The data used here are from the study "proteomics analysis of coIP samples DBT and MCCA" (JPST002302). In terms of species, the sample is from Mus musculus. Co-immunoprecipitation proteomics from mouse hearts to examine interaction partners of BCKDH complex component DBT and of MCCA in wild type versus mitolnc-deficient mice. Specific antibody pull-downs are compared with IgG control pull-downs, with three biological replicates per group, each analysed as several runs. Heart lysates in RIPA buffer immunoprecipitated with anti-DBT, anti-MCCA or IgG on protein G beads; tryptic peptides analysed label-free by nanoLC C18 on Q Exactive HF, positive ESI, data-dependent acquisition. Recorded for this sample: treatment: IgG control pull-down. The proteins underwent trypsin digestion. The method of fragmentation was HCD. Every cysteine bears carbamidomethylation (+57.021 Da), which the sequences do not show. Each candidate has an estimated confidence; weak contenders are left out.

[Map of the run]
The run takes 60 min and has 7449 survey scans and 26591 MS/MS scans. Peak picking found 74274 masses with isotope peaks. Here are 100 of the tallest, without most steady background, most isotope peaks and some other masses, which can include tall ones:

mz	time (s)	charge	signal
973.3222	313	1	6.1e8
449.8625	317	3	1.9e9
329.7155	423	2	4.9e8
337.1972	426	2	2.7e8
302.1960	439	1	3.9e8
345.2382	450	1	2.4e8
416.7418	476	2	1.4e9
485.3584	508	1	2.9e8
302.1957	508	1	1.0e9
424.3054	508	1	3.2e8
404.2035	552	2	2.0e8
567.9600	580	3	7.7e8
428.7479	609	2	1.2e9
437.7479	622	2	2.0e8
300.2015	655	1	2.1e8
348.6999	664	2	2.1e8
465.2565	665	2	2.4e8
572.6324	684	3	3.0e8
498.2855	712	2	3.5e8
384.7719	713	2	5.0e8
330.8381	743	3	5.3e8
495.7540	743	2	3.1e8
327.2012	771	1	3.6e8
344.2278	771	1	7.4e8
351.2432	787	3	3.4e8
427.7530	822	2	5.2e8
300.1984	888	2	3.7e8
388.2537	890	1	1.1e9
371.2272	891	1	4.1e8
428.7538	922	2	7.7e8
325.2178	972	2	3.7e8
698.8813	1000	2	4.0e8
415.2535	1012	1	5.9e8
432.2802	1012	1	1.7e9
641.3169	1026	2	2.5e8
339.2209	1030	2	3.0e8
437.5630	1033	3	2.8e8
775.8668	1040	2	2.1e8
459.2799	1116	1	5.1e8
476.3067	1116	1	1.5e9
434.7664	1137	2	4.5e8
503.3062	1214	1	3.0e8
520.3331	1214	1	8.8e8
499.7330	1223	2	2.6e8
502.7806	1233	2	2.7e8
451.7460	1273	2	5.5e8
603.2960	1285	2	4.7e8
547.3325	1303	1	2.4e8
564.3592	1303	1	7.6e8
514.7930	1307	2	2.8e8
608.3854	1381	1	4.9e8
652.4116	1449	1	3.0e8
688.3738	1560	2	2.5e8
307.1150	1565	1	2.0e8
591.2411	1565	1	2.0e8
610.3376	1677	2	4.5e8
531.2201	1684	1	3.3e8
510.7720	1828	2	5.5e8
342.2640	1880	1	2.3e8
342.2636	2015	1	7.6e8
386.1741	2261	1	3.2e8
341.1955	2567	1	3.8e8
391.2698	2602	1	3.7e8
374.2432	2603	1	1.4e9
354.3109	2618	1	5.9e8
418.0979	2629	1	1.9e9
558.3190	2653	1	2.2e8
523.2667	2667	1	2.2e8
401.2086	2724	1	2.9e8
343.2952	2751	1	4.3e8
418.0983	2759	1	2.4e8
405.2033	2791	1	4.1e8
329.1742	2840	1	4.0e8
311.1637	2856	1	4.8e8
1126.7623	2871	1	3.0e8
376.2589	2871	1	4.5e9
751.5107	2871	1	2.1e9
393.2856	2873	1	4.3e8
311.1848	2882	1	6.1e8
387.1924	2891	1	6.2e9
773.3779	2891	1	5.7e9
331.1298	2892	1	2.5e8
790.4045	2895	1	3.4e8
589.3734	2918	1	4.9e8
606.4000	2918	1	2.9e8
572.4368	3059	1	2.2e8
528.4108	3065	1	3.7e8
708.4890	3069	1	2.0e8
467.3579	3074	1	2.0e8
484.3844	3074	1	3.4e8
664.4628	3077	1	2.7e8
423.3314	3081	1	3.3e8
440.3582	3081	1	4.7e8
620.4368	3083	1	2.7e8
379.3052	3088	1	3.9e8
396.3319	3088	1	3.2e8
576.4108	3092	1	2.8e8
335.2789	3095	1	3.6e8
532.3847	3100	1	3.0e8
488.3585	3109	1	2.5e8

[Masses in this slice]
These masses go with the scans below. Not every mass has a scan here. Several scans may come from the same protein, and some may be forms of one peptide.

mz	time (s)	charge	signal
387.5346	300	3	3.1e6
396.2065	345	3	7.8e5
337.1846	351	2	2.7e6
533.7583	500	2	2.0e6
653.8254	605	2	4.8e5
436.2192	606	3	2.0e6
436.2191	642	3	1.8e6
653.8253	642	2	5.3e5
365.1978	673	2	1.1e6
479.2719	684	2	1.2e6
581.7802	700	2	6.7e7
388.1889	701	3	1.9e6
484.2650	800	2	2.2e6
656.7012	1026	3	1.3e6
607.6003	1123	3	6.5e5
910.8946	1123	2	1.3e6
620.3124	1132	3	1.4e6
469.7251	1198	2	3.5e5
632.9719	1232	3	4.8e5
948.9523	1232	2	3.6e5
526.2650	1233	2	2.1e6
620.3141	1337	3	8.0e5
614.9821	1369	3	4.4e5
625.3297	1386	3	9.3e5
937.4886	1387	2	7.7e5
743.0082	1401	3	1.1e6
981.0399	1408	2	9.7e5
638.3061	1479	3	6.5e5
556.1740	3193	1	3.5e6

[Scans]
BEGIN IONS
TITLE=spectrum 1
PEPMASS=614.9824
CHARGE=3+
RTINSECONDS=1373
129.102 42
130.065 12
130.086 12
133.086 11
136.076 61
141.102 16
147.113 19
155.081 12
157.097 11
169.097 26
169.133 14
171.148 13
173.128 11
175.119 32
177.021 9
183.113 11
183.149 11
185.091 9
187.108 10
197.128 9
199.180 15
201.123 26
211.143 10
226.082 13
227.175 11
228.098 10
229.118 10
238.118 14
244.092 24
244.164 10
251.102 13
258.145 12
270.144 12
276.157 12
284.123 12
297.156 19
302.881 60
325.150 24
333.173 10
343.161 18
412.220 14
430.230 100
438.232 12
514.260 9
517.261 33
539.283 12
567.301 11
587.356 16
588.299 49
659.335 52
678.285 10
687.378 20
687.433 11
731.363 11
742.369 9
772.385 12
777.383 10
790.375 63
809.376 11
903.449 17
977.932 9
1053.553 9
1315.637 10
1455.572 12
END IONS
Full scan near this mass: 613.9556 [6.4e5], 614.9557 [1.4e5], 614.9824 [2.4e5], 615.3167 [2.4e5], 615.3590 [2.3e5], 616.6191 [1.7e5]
Peak annotations: y1-18 (129.102); y1-17 (130.086); int PA-28 (141.102); y1 (147.113); int PG (155.081); int SP-28 (157.097); int PA (169.097); int SP (185.091); b2-18 (226.082); b2 (244.092); y2-18 (258.145); y2 (276.157); int PGE (284.123); b3-18 (325.150); y3 (333.173); b3 (343.161); y4-18 (412.220); y4 (430.230); b4-18 (438.232); y5 (517.261); b5-18 (539.283); y6 (588.299); y7 (659.335); y15-17^2+ (742.369); b7 (772.385); y8 (790.375); b10 (1053.553)
Rank 1: ENVLTQSPAIMAASPGEK
Posterior probability: 0.99
From: Immunoglobulin kappa variable 4-81 (Igkv4-81, A0A0G2JEY5)

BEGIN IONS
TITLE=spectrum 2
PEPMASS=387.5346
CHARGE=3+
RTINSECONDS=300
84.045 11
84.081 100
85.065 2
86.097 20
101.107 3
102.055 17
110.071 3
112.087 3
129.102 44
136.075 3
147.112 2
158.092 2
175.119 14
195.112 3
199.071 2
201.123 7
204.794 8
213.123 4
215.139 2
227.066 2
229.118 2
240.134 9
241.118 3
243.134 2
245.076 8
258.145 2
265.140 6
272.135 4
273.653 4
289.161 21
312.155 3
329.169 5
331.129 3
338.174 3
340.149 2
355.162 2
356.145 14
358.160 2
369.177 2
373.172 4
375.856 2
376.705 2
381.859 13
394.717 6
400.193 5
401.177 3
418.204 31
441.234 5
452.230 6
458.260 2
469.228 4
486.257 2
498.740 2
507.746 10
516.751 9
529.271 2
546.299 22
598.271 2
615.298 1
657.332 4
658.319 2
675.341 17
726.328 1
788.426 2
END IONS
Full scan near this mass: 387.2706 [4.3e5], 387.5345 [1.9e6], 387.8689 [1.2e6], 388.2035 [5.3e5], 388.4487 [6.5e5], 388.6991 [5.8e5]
Peak annotations: imm(E-18) (84.045); imm(K-17) (84.081); imm(L/I) (86.097); a1 (101.107); imm(E) (102.055); imm(R-17) (112.087); y1-17 (158.092); y1 (175.119); int DI-28 (201.123); int IE-28 (215.139); int ED-18 (227.066); int DI (229.118); b2-18 (240.134); b2-17 (241.118); int IE (243.134); int ED (245.076); b2 (258.145); y4-17^2+ (265.140); y2-17 (272.135); y4^2+ (273.653); y2 (289.161); y5-18^2+ (329.169); y5^2+ (338.174); int EDI-18 (340.149); b3-18 (355.162); b3-17 (356.145); int EDI (358.160); b3 (373.172); precursor-17^3+ (381.859); y6^2+ (394.717); y3-18 (400.193); y3-17 (401.177); y3 (418.204); y7^2+ (452.230); a4 (458.260); b4-17 (469.228); b4 (486.257); y8-18^2+ (507.746); y8^2+ (516.751); y4-17 (529.271); y4 (546.299); b5-17 (598.271); b5 (615.298); y5-18 (657.332); y5-17 (658.319); y5 (675.341); y6 (788.426)
Rank 1: KEDIEKENR
Posterior probability: 0.99
From: Troponin I, cardiac muscle (Tnni3, P48787)

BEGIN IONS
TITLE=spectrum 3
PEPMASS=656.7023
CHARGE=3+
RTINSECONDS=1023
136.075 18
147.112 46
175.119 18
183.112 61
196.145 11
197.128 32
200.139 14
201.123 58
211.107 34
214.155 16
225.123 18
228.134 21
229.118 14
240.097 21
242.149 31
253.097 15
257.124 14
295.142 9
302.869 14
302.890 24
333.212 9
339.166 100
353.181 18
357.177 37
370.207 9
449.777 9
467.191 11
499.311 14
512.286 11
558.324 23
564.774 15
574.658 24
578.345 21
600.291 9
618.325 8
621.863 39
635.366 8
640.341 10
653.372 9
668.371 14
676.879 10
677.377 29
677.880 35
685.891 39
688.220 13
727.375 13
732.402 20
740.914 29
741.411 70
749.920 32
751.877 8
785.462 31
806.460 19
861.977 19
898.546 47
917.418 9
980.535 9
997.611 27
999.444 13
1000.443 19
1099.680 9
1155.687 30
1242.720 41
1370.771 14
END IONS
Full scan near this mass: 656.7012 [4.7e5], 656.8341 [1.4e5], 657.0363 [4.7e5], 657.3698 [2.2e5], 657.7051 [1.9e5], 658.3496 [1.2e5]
Peak annotations: y1 (147.112); int VQ-28 (200.139); a2 (201.123); b2-18 (211.107); int QL-28 (214.155); int VQ (228.134); b2 (229.118); int QL (242.149); int QQ (257.124); y3 (333.212); b3-18 (339.166); b3 (357.177); int QLQ (370.207); y9^2+ (449.777); y10^2+ (499.311); y6 (558.324); y12^2+ (578.345); y13^2+ (621.863); y14-18^2+ (676.879); y14-17^2+ (677.377); y14-17^2+ isotope (677.880); y14^2+ (685.891); y15-18^2+ (740.914); y15-17^2+ (741.411); y15^2+ (749.920); y8 (785.462); y16^2+ (806.460); y9 (898.546); y10 (997.611); y12 (1155.687); y13 (1242.720); y14 (1370.771)
Rank 1: EVQLQQSGTVLARPGASVK
Posterior probability: 0.99
From: Immunoglobulin heavy variable V1-5 (Ighv1-5, A0A0A6YWG2)

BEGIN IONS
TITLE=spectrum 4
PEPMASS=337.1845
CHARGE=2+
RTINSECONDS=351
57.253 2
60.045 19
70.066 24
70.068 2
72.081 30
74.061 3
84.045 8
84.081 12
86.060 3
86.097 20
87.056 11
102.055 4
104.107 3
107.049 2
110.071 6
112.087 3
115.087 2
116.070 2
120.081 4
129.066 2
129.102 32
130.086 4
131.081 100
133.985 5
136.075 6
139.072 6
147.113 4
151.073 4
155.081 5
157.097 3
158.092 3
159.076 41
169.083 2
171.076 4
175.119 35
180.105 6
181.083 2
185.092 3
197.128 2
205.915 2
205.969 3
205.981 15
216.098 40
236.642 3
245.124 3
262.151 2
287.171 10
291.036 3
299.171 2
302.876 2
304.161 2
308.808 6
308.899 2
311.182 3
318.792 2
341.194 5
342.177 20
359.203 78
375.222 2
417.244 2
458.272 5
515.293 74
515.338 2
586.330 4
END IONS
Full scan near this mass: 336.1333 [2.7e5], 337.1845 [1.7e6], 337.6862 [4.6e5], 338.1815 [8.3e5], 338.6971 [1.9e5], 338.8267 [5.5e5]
Peak annotations: a1 (60.045); imm(P) (70.066); imm(V) (72.081); imm(R-17) (112.087); int AG (129.066); int GV-28 (129.102); a2 (131.081); int GV (157.097); y1-17 (158.092); b2 (159.076); y1 (175.119); int PS (185.092); int VP (197.128); b3 (216.098); y2-17 (245.124); y2 (262.151); y3-18 (341.194); y3-17 (342.177); y3 (359.203); y4 (458.272); y5 (515.293); y6 (586.330)
Rank 1: SAGVPSR
Posterior probability: 0.99
From: Polypyrimidine tract-binding protein 1 (Ptbp1, P17225)

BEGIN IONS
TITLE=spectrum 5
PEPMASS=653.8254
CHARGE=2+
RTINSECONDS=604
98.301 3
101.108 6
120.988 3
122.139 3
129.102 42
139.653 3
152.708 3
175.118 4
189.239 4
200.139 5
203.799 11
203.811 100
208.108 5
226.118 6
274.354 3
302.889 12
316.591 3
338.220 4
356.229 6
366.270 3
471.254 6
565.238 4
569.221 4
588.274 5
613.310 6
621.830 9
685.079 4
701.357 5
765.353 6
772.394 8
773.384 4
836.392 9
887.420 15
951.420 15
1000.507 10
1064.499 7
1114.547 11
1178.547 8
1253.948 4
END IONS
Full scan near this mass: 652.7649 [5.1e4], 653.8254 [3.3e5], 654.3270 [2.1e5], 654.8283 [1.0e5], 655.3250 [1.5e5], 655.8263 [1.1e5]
Peak annotations: a1 (101.108); y1 (175.118); b2-17 (226.118); b3-18 (338.220); b3 (356.229); b4 (471.254); y5 (565.238); y6-64 (588.274); y7-64 (701.357); y7 (765.353); y8-64 (772.394); y8 (836.392); y9-64 (887.420); y9 (951.420); y10-64 (1000.507); y10 (1064.499); y11-64 (1114.547); y11 (1178.547)
Rank 1: KNIDALSGM[+15.9949]EGR
Posterior probability: 0.99
From: Troponin I, cardiac muscle (Tnni3, P48787)

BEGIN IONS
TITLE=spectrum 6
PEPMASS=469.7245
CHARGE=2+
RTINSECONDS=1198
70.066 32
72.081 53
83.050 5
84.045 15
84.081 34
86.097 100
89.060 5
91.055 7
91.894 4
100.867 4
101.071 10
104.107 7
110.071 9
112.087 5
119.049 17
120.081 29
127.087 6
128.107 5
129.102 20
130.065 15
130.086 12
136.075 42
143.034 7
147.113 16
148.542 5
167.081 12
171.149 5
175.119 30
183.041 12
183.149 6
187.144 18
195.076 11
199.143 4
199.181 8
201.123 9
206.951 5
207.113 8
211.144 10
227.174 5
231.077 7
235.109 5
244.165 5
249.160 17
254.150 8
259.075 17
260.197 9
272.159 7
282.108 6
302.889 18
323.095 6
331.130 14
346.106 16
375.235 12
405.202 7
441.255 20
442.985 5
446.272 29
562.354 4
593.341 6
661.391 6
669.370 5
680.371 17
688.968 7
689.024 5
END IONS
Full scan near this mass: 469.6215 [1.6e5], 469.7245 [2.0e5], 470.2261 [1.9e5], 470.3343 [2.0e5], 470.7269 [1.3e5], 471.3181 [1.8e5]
Peak annotations: a1 (84.045); imm(L/I) (86.097); imm(Q) (101.071); imm(R-17) (112.087); imm(F) (120.081); y1 (175.119); b2-64 (195.076); a2 (231.077); int ASI-18 (254.150); b2 (259.075); int ASI (272.159); b3-64 (282.108); b3 (346.106); y3 (375.235); y7-18^2+ (405.202); y4 (446.272); y5 (593.341); y6 (680.371)
Rank 1: [-17.0265]-QM[+15.9949]SFASIR
Posterior probability: 0.99
From: Putative mitochondrial transporter UCP3 (Ucp3, P56501)

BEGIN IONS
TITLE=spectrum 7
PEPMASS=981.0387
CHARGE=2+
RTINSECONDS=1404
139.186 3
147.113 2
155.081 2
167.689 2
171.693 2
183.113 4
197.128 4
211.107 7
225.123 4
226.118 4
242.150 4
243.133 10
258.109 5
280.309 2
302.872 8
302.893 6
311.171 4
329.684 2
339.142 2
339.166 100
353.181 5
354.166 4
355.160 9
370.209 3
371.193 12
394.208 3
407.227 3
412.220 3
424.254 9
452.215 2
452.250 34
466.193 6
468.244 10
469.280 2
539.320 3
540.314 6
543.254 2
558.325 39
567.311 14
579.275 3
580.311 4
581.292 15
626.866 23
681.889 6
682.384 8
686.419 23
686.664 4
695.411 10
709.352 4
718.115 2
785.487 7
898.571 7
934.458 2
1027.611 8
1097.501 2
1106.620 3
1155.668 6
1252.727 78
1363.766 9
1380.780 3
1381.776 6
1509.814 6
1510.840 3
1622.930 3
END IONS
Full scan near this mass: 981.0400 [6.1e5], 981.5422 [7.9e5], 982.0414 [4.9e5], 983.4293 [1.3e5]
Peak annotations: no ion series assigned
Rank 1: none found

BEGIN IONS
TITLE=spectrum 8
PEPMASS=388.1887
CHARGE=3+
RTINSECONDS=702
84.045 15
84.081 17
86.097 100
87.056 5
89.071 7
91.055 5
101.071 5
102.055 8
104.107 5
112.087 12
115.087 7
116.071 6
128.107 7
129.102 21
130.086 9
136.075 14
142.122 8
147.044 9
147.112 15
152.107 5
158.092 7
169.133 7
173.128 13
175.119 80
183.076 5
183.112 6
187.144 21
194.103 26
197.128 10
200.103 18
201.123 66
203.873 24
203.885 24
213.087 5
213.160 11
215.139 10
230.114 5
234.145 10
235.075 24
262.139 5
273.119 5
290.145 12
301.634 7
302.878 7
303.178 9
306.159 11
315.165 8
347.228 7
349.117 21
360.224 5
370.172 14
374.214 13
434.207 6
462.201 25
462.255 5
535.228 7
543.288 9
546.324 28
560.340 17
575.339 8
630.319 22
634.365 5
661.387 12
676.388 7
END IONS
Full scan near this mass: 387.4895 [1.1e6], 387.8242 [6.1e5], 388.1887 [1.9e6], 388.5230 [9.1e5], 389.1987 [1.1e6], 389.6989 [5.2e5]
Peak annotations: imm(L/I) (86.097); imm(N) (87.056); imm(R-17) (112.087); y1-17 (158.092); y1 (175.119); y3^2+ (194.103); b2 (235.075); y2-17 (273.119); y2 (290.145); int SNL (315.165); b3 (349.117); y3-17 (370.172); a4 (434.207); b4 (462.201); y5 (543.288); y6 (630.319)
Rank 1: M[+15.9949]SNLASGVPDR
Posterior probability: 0.99
From: Ig kappa chain V-II region 2S1.3 (P01629)

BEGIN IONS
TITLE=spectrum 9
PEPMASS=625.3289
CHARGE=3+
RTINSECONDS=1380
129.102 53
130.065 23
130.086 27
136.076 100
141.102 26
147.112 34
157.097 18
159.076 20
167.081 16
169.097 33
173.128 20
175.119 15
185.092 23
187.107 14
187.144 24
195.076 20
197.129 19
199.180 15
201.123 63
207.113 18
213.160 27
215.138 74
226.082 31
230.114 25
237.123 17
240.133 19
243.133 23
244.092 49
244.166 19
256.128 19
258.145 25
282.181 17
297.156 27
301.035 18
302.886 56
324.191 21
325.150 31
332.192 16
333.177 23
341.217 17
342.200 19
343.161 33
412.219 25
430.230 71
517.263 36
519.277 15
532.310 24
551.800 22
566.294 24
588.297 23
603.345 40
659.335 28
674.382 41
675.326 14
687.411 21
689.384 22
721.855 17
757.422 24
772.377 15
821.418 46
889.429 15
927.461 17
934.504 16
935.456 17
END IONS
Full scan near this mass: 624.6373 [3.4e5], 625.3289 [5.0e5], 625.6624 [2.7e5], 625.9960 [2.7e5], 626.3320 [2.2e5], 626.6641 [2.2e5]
Peak annotations: y1-18 (129.102); y1-17 (130.086); y1 (147.112); b2-18 (226.082); int AAS (230.114); b2 (244.092); int SPA (256.128); y2-17 (258.145); int PAI (282.181); b3-18 (325.150); y3 (332.192); b3 (343.161); int LTQS (430.230); y5 (532.310); y11^2+ (551.800); y6 (603.345); y7 (674.382); y8-64 (757.422); b7 (772.377); y8 (821.418); y9 (934.504)
Rank 1: ENVLTQSPAIM[+15.9949]AASLGQK
Posterior probability: 0.99
From: Ig kappa chain V-IV region S107B (P01680)

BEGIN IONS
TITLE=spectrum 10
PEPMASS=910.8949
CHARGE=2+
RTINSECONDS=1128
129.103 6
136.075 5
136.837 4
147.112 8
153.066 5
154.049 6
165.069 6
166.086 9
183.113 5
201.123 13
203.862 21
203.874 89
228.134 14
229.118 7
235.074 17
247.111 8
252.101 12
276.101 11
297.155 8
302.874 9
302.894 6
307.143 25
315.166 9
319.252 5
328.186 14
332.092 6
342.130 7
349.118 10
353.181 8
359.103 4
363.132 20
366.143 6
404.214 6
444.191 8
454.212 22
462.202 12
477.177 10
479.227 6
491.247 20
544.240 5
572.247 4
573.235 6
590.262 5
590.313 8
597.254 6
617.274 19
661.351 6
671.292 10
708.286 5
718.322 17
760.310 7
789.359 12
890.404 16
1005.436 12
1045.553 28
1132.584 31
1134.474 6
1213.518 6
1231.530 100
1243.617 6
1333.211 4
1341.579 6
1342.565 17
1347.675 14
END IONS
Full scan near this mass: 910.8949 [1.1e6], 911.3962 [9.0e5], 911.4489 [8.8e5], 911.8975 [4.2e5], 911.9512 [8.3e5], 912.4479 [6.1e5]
Peak annotations: y1-18 (129.103); imm(Y) (136.075); y1 (147.112); b2 (228.134); int SM[+15.9949] (235.074); int M[+15.9949]Q (276.101); b3-18 (297.155); y2 (307.143); b3 (315.166); int PED (342.130); int NSM[+15.9949] (349.118); int SM[+15.9949]Q (363.132); b4-18 (444.191); y3 (454.212); b4 (462.202); int NSM[+15.9949]Q (477.177); b5-18 (572.247); b5-17 (573.235); b5 (590.262); y4 (617.274); y11-18^2+ (671.292); y5 (718.322); y6 (789.359); y7 (890.404); y8 (1005.436); y9 (1134.474); y10-18 (1213.518); y10 (1231.530); y11-18 (1341.579); y11-17 (1342.565)
Rank 1: INSM[+15.9949]QPEDTATYFCK
Posterior probability: 0.99
From: Immunoglobulin kappa chain variable 12-38 (Igkv12-38, A0A0G2JEI7)

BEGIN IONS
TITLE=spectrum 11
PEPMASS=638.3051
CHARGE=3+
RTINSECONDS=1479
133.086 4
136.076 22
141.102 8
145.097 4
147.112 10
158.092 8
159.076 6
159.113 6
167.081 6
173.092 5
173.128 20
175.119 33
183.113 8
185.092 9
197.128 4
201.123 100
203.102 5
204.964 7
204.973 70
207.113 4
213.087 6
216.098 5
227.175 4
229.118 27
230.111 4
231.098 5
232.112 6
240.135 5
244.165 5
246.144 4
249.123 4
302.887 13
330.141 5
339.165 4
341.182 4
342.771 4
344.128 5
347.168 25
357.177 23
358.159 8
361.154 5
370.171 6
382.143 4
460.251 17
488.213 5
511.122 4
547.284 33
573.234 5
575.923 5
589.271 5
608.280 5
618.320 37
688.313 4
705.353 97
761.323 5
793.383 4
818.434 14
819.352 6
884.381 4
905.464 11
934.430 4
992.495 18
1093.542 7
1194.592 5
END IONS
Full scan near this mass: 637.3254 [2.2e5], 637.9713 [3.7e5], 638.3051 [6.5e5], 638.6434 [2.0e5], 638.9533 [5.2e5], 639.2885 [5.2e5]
Peak annotations: y1-17 (158.092); int SA (159.076); y1 (175.119); a2 (201.123); int QS (216.098); b2 (229.118); y3-17 (330.141); b3-18 (339.165); y3 (347.168); b3 (357.177); y4 (460.251); y5 (547.284); y6 (618.320); y7 (705.353); y8 (818.434); y9 (905.464); y10 (992.495); y11 (1093.542)
Rank 1: DIQM[+15.9949]TQSTSSLSASLGDR
Posterior probability: 0.99
From: Ig kappa chain V-V region HP 123E6 (P01646)

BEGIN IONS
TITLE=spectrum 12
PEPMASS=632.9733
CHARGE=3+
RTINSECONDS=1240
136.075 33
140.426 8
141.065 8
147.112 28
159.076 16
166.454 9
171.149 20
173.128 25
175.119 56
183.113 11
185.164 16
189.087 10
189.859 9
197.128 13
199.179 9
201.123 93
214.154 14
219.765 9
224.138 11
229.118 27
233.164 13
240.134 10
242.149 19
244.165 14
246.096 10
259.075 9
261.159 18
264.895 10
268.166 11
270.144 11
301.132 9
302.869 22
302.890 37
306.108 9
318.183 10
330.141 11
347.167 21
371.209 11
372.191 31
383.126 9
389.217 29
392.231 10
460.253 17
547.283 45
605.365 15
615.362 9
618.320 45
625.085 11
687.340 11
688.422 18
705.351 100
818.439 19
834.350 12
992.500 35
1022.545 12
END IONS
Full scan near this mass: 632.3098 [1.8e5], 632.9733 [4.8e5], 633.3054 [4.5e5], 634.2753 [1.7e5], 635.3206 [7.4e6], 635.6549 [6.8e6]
Compared with scan 11, this peptide measures about 16.00 Da lighter. Recurring here: that scan's y1, y3, y4, y5, y6, y7, y8 and y10.
Peak annotations: int SA-18 (141.065); int SA (159.076); y1 (175.119); int ST (189.087); a2 (201.123); int IQ-28 (214.154); b2 (229.118); int IQ (242.149); y3-17 (330.141); y3 (347.167); y4 (460.253); y5 (547.283); y6 (618.320); y7-18 (687.340); y7 (705.351); y8 (818.439); y10 (992.500)
Rank 1: DIQMTQSTSSLSASLGDR
Posterior probability: 0.99
From: Ig kappa chain V-V region HP 123E6 (P01646)

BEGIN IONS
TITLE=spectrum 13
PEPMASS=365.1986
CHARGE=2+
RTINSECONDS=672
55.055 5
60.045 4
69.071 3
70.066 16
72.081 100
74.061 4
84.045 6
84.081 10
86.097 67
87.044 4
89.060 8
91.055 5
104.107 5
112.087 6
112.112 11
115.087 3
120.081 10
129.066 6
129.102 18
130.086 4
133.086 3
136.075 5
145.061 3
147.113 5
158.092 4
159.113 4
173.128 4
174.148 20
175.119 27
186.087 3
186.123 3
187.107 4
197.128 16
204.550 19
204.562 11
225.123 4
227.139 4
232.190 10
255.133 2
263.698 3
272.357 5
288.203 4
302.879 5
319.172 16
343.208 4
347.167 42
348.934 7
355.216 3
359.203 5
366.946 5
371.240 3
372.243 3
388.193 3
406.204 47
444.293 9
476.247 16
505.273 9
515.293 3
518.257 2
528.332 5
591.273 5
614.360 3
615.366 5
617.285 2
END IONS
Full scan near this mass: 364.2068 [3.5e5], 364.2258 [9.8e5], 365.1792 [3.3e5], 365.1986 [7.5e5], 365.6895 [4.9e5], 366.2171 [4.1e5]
Peak annotations: imm(S) (60.045); imm(V) (72.081); a1 (84.045); imm(L/I) (86.097); imm(R-17) (112.087); int SG (145.061); y1-17 (158.092); int VS-28 (159.113); y1 (175.119); int VS (187.107); a2 (197.128); b2 (225.123); y3 (319.172); y4-18 (388.193); y4 (406.204); y5 (505.273)
Rank 1: [-17.0265]-QIVSGSR
Posterior probability: 0.50
From: Small ribosomal subunit protein RACK1 (Rack1, P68040), if the peptide is right

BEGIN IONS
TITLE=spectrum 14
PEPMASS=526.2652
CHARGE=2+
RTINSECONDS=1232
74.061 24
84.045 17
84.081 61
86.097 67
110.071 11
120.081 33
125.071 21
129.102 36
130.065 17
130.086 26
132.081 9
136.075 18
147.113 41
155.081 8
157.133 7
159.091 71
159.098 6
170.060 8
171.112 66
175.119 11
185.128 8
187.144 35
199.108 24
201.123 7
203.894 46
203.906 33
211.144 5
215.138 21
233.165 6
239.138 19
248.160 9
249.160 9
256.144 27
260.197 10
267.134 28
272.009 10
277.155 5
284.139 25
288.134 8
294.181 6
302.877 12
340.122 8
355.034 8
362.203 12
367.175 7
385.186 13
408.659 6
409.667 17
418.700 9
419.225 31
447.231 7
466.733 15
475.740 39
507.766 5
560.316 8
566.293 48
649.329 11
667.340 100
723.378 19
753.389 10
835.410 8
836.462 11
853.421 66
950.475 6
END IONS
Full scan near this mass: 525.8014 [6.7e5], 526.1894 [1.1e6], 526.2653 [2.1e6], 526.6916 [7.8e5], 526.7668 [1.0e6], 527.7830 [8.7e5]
Peak annotations: a1 (74.061); imm(K-17) (84.081); imm(F) (120.081); y1-18 (129.102); y1-17 (130.086); y1 (147.113); imm(W) (159.091); a2 (171.112); b2 (199.108); y2 (248.160); int PW-28 (256.144); int PW (284.139); int WT (288.134); y4 (362.203); b3-18 (367.175); b3 (385.186); y8-17^2+ (418.700); y5 (419.225); y9-18^2+ (466.733); y9^2+ (475.740); y6 (566.293); y7-18 (649.329); y7 (667.340); y8-18 (835.410); y8 (853.421); y9 (950.475)
Rank 1: TPWTFGGGTK
Posterior probability: 0.99
From: Pterin-mimicking anti-idiotope kappa chain variable region (Q920E6)

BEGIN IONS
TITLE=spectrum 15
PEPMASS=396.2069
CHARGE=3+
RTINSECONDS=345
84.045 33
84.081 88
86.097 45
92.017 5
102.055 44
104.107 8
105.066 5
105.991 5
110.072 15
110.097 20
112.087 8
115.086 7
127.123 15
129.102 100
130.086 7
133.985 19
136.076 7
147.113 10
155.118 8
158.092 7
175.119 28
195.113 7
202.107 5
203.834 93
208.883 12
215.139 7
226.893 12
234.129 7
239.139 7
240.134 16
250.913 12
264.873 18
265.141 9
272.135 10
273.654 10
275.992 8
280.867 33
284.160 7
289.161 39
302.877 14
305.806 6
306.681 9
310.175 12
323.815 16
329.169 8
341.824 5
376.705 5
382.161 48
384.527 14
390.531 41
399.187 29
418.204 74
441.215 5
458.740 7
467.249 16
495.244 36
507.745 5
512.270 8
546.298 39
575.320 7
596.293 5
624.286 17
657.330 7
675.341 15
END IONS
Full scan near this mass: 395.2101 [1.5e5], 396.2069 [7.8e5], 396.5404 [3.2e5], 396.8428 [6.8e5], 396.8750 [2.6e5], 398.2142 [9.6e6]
Against scan 2, the neutral mass is about 26.02 Da heavier. Recurring here: scan 2's y1, y2, y3, y4, y4^2+ and y5. Shifted by that mass: that scan's b2 to 284.160, b3 to 399.187, b4 to 512.270.
Peak annotations: imm(E-18) (84.045); imm(K-17) (84.081); imm(L/I) (86.097); imm(E) (102.055); imm(R-17) (112.087); a1 (127.123); b1 (155.118); y1-17 (158.092); y1 (175.119); y4-17^2+ (265.141); y2-17 (272.135); y4^2+ (273.654); b2 (284.160); y2 (289.161); y5-18^2+ (329.169); b3-17 (382.161); precursor-17^3+ (390.531); b3 (399.187); y3 (418.204); b7-17^2+ (441.215); b4-17 (495.244); y8-18^2+ (507.745); b4 (512.270); y4 (546.298); b5-17 (624.286); y5-18 (657.330); y5 (675.341)
Rank 1: [+26.0157]-KEDIEKENR
Posterior probability: 0.65
From: Troponin I, cardiac muscle (Tnni3, P48787), if the peptide is right

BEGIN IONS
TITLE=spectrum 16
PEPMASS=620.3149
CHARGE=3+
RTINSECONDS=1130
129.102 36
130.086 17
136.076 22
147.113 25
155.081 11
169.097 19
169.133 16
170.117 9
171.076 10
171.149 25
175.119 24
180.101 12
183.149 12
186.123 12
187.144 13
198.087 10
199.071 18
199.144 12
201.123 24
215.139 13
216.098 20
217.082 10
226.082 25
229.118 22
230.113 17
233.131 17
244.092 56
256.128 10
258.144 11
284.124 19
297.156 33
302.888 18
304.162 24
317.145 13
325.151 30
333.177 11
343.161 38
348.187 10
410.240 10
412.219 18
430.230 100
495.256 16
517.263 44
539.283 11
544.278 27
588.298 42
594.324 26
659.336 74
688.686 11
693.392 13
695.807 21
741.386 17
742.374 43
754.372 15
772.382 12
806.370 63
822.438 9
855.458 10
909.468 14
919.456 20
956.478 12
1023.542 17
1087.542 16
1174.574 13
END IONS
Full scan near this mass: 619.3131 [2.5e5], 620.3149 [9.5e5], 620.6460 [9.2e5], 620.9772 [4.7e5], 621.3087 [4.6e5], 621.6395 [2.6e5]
Peak annotations: no ion series assigned
Rank 1: unassigned

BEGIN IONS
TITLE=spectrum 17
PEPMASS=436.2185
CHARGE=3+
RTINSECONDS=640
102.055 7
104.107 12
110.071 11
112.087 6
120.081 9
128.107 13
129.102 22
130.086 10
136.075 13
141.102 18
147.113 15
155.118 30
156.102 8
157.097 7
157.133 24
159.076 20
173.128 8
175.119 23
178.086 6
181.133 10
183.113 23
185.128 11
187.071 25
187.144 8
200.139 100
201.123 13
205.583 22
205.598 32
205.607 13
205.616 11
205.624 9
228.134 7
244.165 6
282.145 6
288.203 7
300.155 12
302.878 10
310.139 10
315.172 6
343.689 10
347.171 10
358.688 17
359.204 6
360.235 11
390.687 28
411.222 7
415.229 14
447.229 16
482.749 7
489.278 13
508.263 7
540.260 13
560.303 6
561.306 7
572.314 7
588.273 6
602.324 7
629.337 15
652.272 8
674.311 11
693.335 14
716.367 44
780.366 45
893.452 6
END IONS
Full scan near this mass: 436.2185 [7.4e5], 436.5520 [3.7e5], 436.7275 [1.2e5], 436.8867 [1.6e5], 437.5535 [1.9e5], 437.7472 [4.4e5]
Peak annotations: imm(E) (102.055); imm(R-17) (112.087); y1-18 (129.102); y1-17 (130.086); y1 (147.113); a2 (200.139); b2 (228.134); int IDA (300.155); y6-64^2+ (315.172); y6^2+ (347.171); y7-64^2+ (358.688); y3 (360.235); y7^2+ (390.687); y8-64^2+ (415.229); y8^2+ (447.229); y9^2+ (482.749); y4 (489.278); y10-64^2+ (508.263); y10^2+ (540.260); y5-64 (572.314); y6-64 (629.337); y6 (693.335); y7-64 (716.367); y7 (780.366); y8 (893.452)
Rank 1: NIDALSGM[+15.9949]EGRK
Posterior probability: 0.99
From: Troponin I, cardiac muscle (Tnni3, P48787)

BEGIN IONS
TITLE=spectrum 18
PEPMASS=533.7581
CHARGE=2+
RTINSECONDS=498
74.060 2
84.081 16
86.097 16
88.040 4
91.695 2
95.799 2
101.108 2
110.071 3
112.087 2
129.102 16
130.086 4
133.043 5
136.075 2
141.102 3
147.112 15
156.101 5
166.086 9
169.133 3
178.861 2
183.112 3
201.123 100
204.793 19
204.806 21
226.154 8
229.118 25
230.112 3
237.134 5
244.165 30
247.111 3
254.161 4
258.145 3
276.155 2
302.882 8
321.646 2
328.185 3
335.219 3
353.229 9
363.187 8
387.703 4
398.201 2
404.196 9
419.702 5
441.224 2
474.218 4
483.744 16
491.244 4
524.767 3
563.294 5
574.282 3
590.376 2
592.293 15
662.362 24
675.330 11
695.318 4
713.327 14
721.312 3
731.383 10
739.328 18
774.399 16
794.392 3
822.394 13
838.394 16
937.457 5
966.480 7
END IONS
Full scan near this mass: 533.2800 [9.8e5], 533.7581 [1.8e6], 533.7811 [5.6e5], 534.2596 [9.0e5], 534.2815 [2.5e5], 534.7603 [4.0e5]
Peak annotations: imm(T) (74.060); imm(K-17) (84.081); imm(L/I) (86.097); a1 (88.040); imm(K) (101.108); y1-18 (129.102); y1-17 (130.086); y1 (147.112); a2 (201.123); b2 (229.118); int TQ (230.112); int VM[+15.9949] (247.111); y2-18 (258.145); y2 (276.155); b3 (328.185); y3 (363.187); y7-64^2+ (387.703); y7^2+ (419.702); y4-17 (474.218); y4 (491.244); y5-18 (574.282); y5 (592.293); y6-64 (675.330); y6-18 (721.312); y6 (739.328); y7-64 (774.399); y7 (838.394)
Rank 1: DIVM[+15.9949]TQSQ[+0.9840]K
Posterior probability: 0.99
From: Anti-HIV fusion peptide monocolonal anitbody light chain vFP5.01 (A0A2S0DFH5)

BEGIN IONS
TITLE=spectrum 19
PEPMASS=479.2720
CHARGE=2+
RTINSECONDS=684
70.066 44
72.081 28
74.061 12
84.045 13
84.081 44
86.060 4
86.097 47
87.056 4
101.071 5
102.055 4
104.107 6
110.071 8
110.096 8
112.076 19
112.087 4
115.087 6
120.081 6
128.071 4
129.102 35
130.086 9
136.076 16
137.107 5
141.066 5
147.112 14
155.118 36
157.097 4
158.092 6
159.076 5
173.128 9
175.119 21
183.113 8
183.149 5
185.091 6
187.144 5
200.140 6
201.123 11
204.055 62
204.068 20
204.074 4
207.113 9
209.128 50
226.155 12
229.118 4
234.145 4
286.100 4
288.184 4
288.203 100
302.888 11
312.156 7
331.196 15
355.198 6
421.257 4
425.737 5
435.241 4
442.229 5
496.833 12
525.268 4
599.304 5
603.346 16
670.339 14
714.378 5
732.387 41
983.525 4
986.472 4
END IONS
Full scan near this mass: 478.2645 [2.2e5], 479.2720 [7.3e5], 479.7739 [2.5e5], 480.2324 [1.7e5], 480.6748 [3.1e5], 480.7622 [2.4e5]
Peak annotations: a1 (70.066); imm(E-18) (84.045); imm(K-17) (84.081); imm(L/I) (86.097); imm(E) (102.055); imm(R-17) (112.087); y1-17 (158.092); int SL-28 (173.128); y1 (175.119); int SL-18 (183.113); int SL (201.123); b2-17 (209.128); b2 (226.155); int LD (229.118); y2 (288.203); b3 (355.198); b4 (442.229); y5 (603.346); b6 (670.339); y6-18 (714.378); y6 (732.387)
Rank 1: [+26.0157]-AKESLDLR
Posterior probability: 0.75
From: Troponin I, cardiac muscle (Tnni3, P48787), if the peptide is right

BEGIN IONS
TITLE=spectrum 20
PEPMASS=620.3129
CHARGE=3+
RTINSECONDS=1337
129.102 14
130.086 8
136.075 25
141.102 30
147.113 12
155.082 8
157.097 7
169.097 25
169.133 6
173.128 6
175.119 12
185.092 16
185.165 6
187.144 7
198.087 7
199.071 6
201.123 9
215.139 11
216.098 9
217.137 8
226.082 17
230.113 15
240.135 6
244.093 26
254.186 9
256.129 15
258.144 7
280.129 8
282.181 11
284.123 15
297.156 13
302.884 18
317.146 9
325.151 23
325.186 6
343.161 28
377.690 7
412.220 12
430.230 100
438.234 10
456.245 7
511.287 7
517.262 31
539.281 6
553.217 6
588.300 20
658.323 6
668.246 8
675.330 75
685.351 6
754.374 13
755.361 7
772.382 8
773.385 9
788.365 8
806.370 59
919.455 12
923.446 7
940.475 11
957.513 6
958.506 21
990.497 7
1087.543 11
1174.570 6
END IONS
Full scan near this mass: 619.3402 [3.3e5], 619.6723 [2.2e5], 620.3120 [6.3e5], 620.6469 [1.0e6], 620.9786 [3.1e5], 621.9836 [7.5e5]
Peak annotations: no ion series assigned
Rank 1: none found

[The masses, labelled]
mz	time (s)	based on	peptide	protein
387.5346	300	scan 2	KEDIEKENR	Tnni3
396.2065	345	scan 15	[+26.0157]-KEDIEKENR (uncertain)	Tnni3, if the peptide is right
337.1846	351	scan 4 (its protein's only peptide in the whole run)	SAGVPSR	Ptbp1 (rests on one peptide)
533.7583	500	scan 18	DIVM[+15.9949]TQSQ[+0.9840]K	Anti-HIV fusion peptide monocolonal anitbody light chain vFP5.01 (A0A2S0DFH5)
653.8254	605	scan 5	KNIDALSGM[+15.9949]EGR	Tnni3
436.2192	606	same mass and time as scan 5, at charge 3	KNIDALSGM[+15.9949]EGR	Tnni3
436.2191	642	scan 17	NIDALSGM[+15.9949]EGRK	Tnni3
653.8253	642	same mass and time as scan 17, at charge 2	NIDALSGM[+15.9949]EGRK	Tnni3
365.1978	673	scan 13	[-17.0265]-QIVSGSR (only a guess)	Rack1, if the peptide is right
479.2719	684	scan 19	[+26.0157]-AKESLDLR (uncertain)	Tnni3, if the peptide is right
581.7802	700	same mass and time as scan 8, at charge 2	M[+15.9949]SNLASGVPDR	Ig kappa chain V-II region 2S1.3 (P01629)
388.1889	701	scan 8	M[+15.9949]SNLASGVPDR	Ig kappa chain V-II region 2S1.3 (P01629)
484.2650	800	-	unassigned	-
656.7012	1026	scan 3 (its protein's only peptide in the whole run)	EVQLQQSGTVLARPGASVK	Ighv1-5 (rests on one peptide)
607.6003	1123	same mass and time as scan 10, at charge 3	INSM[+15.9949]QPEDTATYFCK	Igkv12-38
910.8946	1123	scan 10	INSM[+15.9949]QPEDTATYFCK	Igkv12-38
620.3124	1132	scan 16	unassigned	-
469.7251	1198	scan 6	[-17.0265]-QM[+15.9949]SFASIR	Ucp3
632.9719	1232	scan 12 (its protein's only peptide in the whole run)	DIQMTQSTSSLSASLGDR	Ig kappa chain V-V region HP 123E6 (P01646) (rests on one peptide)
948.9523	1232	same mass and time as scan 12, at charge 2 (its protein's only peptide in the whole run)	DIQMTQSTSSLSASLGDR	Ig kappa chain V-V region HP 123E6 (P01646) (rests on one peptide)
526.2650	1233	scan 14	TPWTFGGGTK	Pterin-mimicking anti-idiotope kappa chain variable region (Q920E6)
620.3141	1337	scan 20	unassigned	-
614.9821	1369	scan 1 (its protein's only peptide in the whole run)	ENVLTQSPAIMAASPGEK	Igkv4-81 (rests on one peptide)
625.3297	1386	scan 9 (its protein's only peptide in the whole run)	ENVLTQSPAIM[+15.9949]AASLGQK	Ig kappa chain V-IV region S107B (P01680) (rests on one peptide)
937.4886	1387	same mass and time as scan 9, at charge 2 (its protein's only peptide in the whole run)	ENVLTQSPAIM[+15.9949]AASLGQK	Ig kappa chain V-IV region S107B (P01680) (rests on one peptide)
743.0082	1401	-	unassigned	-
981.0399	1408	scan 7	unassigned	-
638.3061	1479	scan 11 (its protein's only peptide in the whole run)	DIQM[+15.9949]TQSTSSLSASLGDR	Ig kappa chain V-V region HP 123E6 (P01646) (rests on one peptide)
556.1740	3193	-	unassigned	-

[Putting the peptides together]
- Scans 2, 5 and 17: 3 peptides of Troponin I, cardiac muscle (Tnni3, P48787). These scans cover residues 179-187 and 194-206 of its 211 residues. Scans 15 and 19 may belong here too.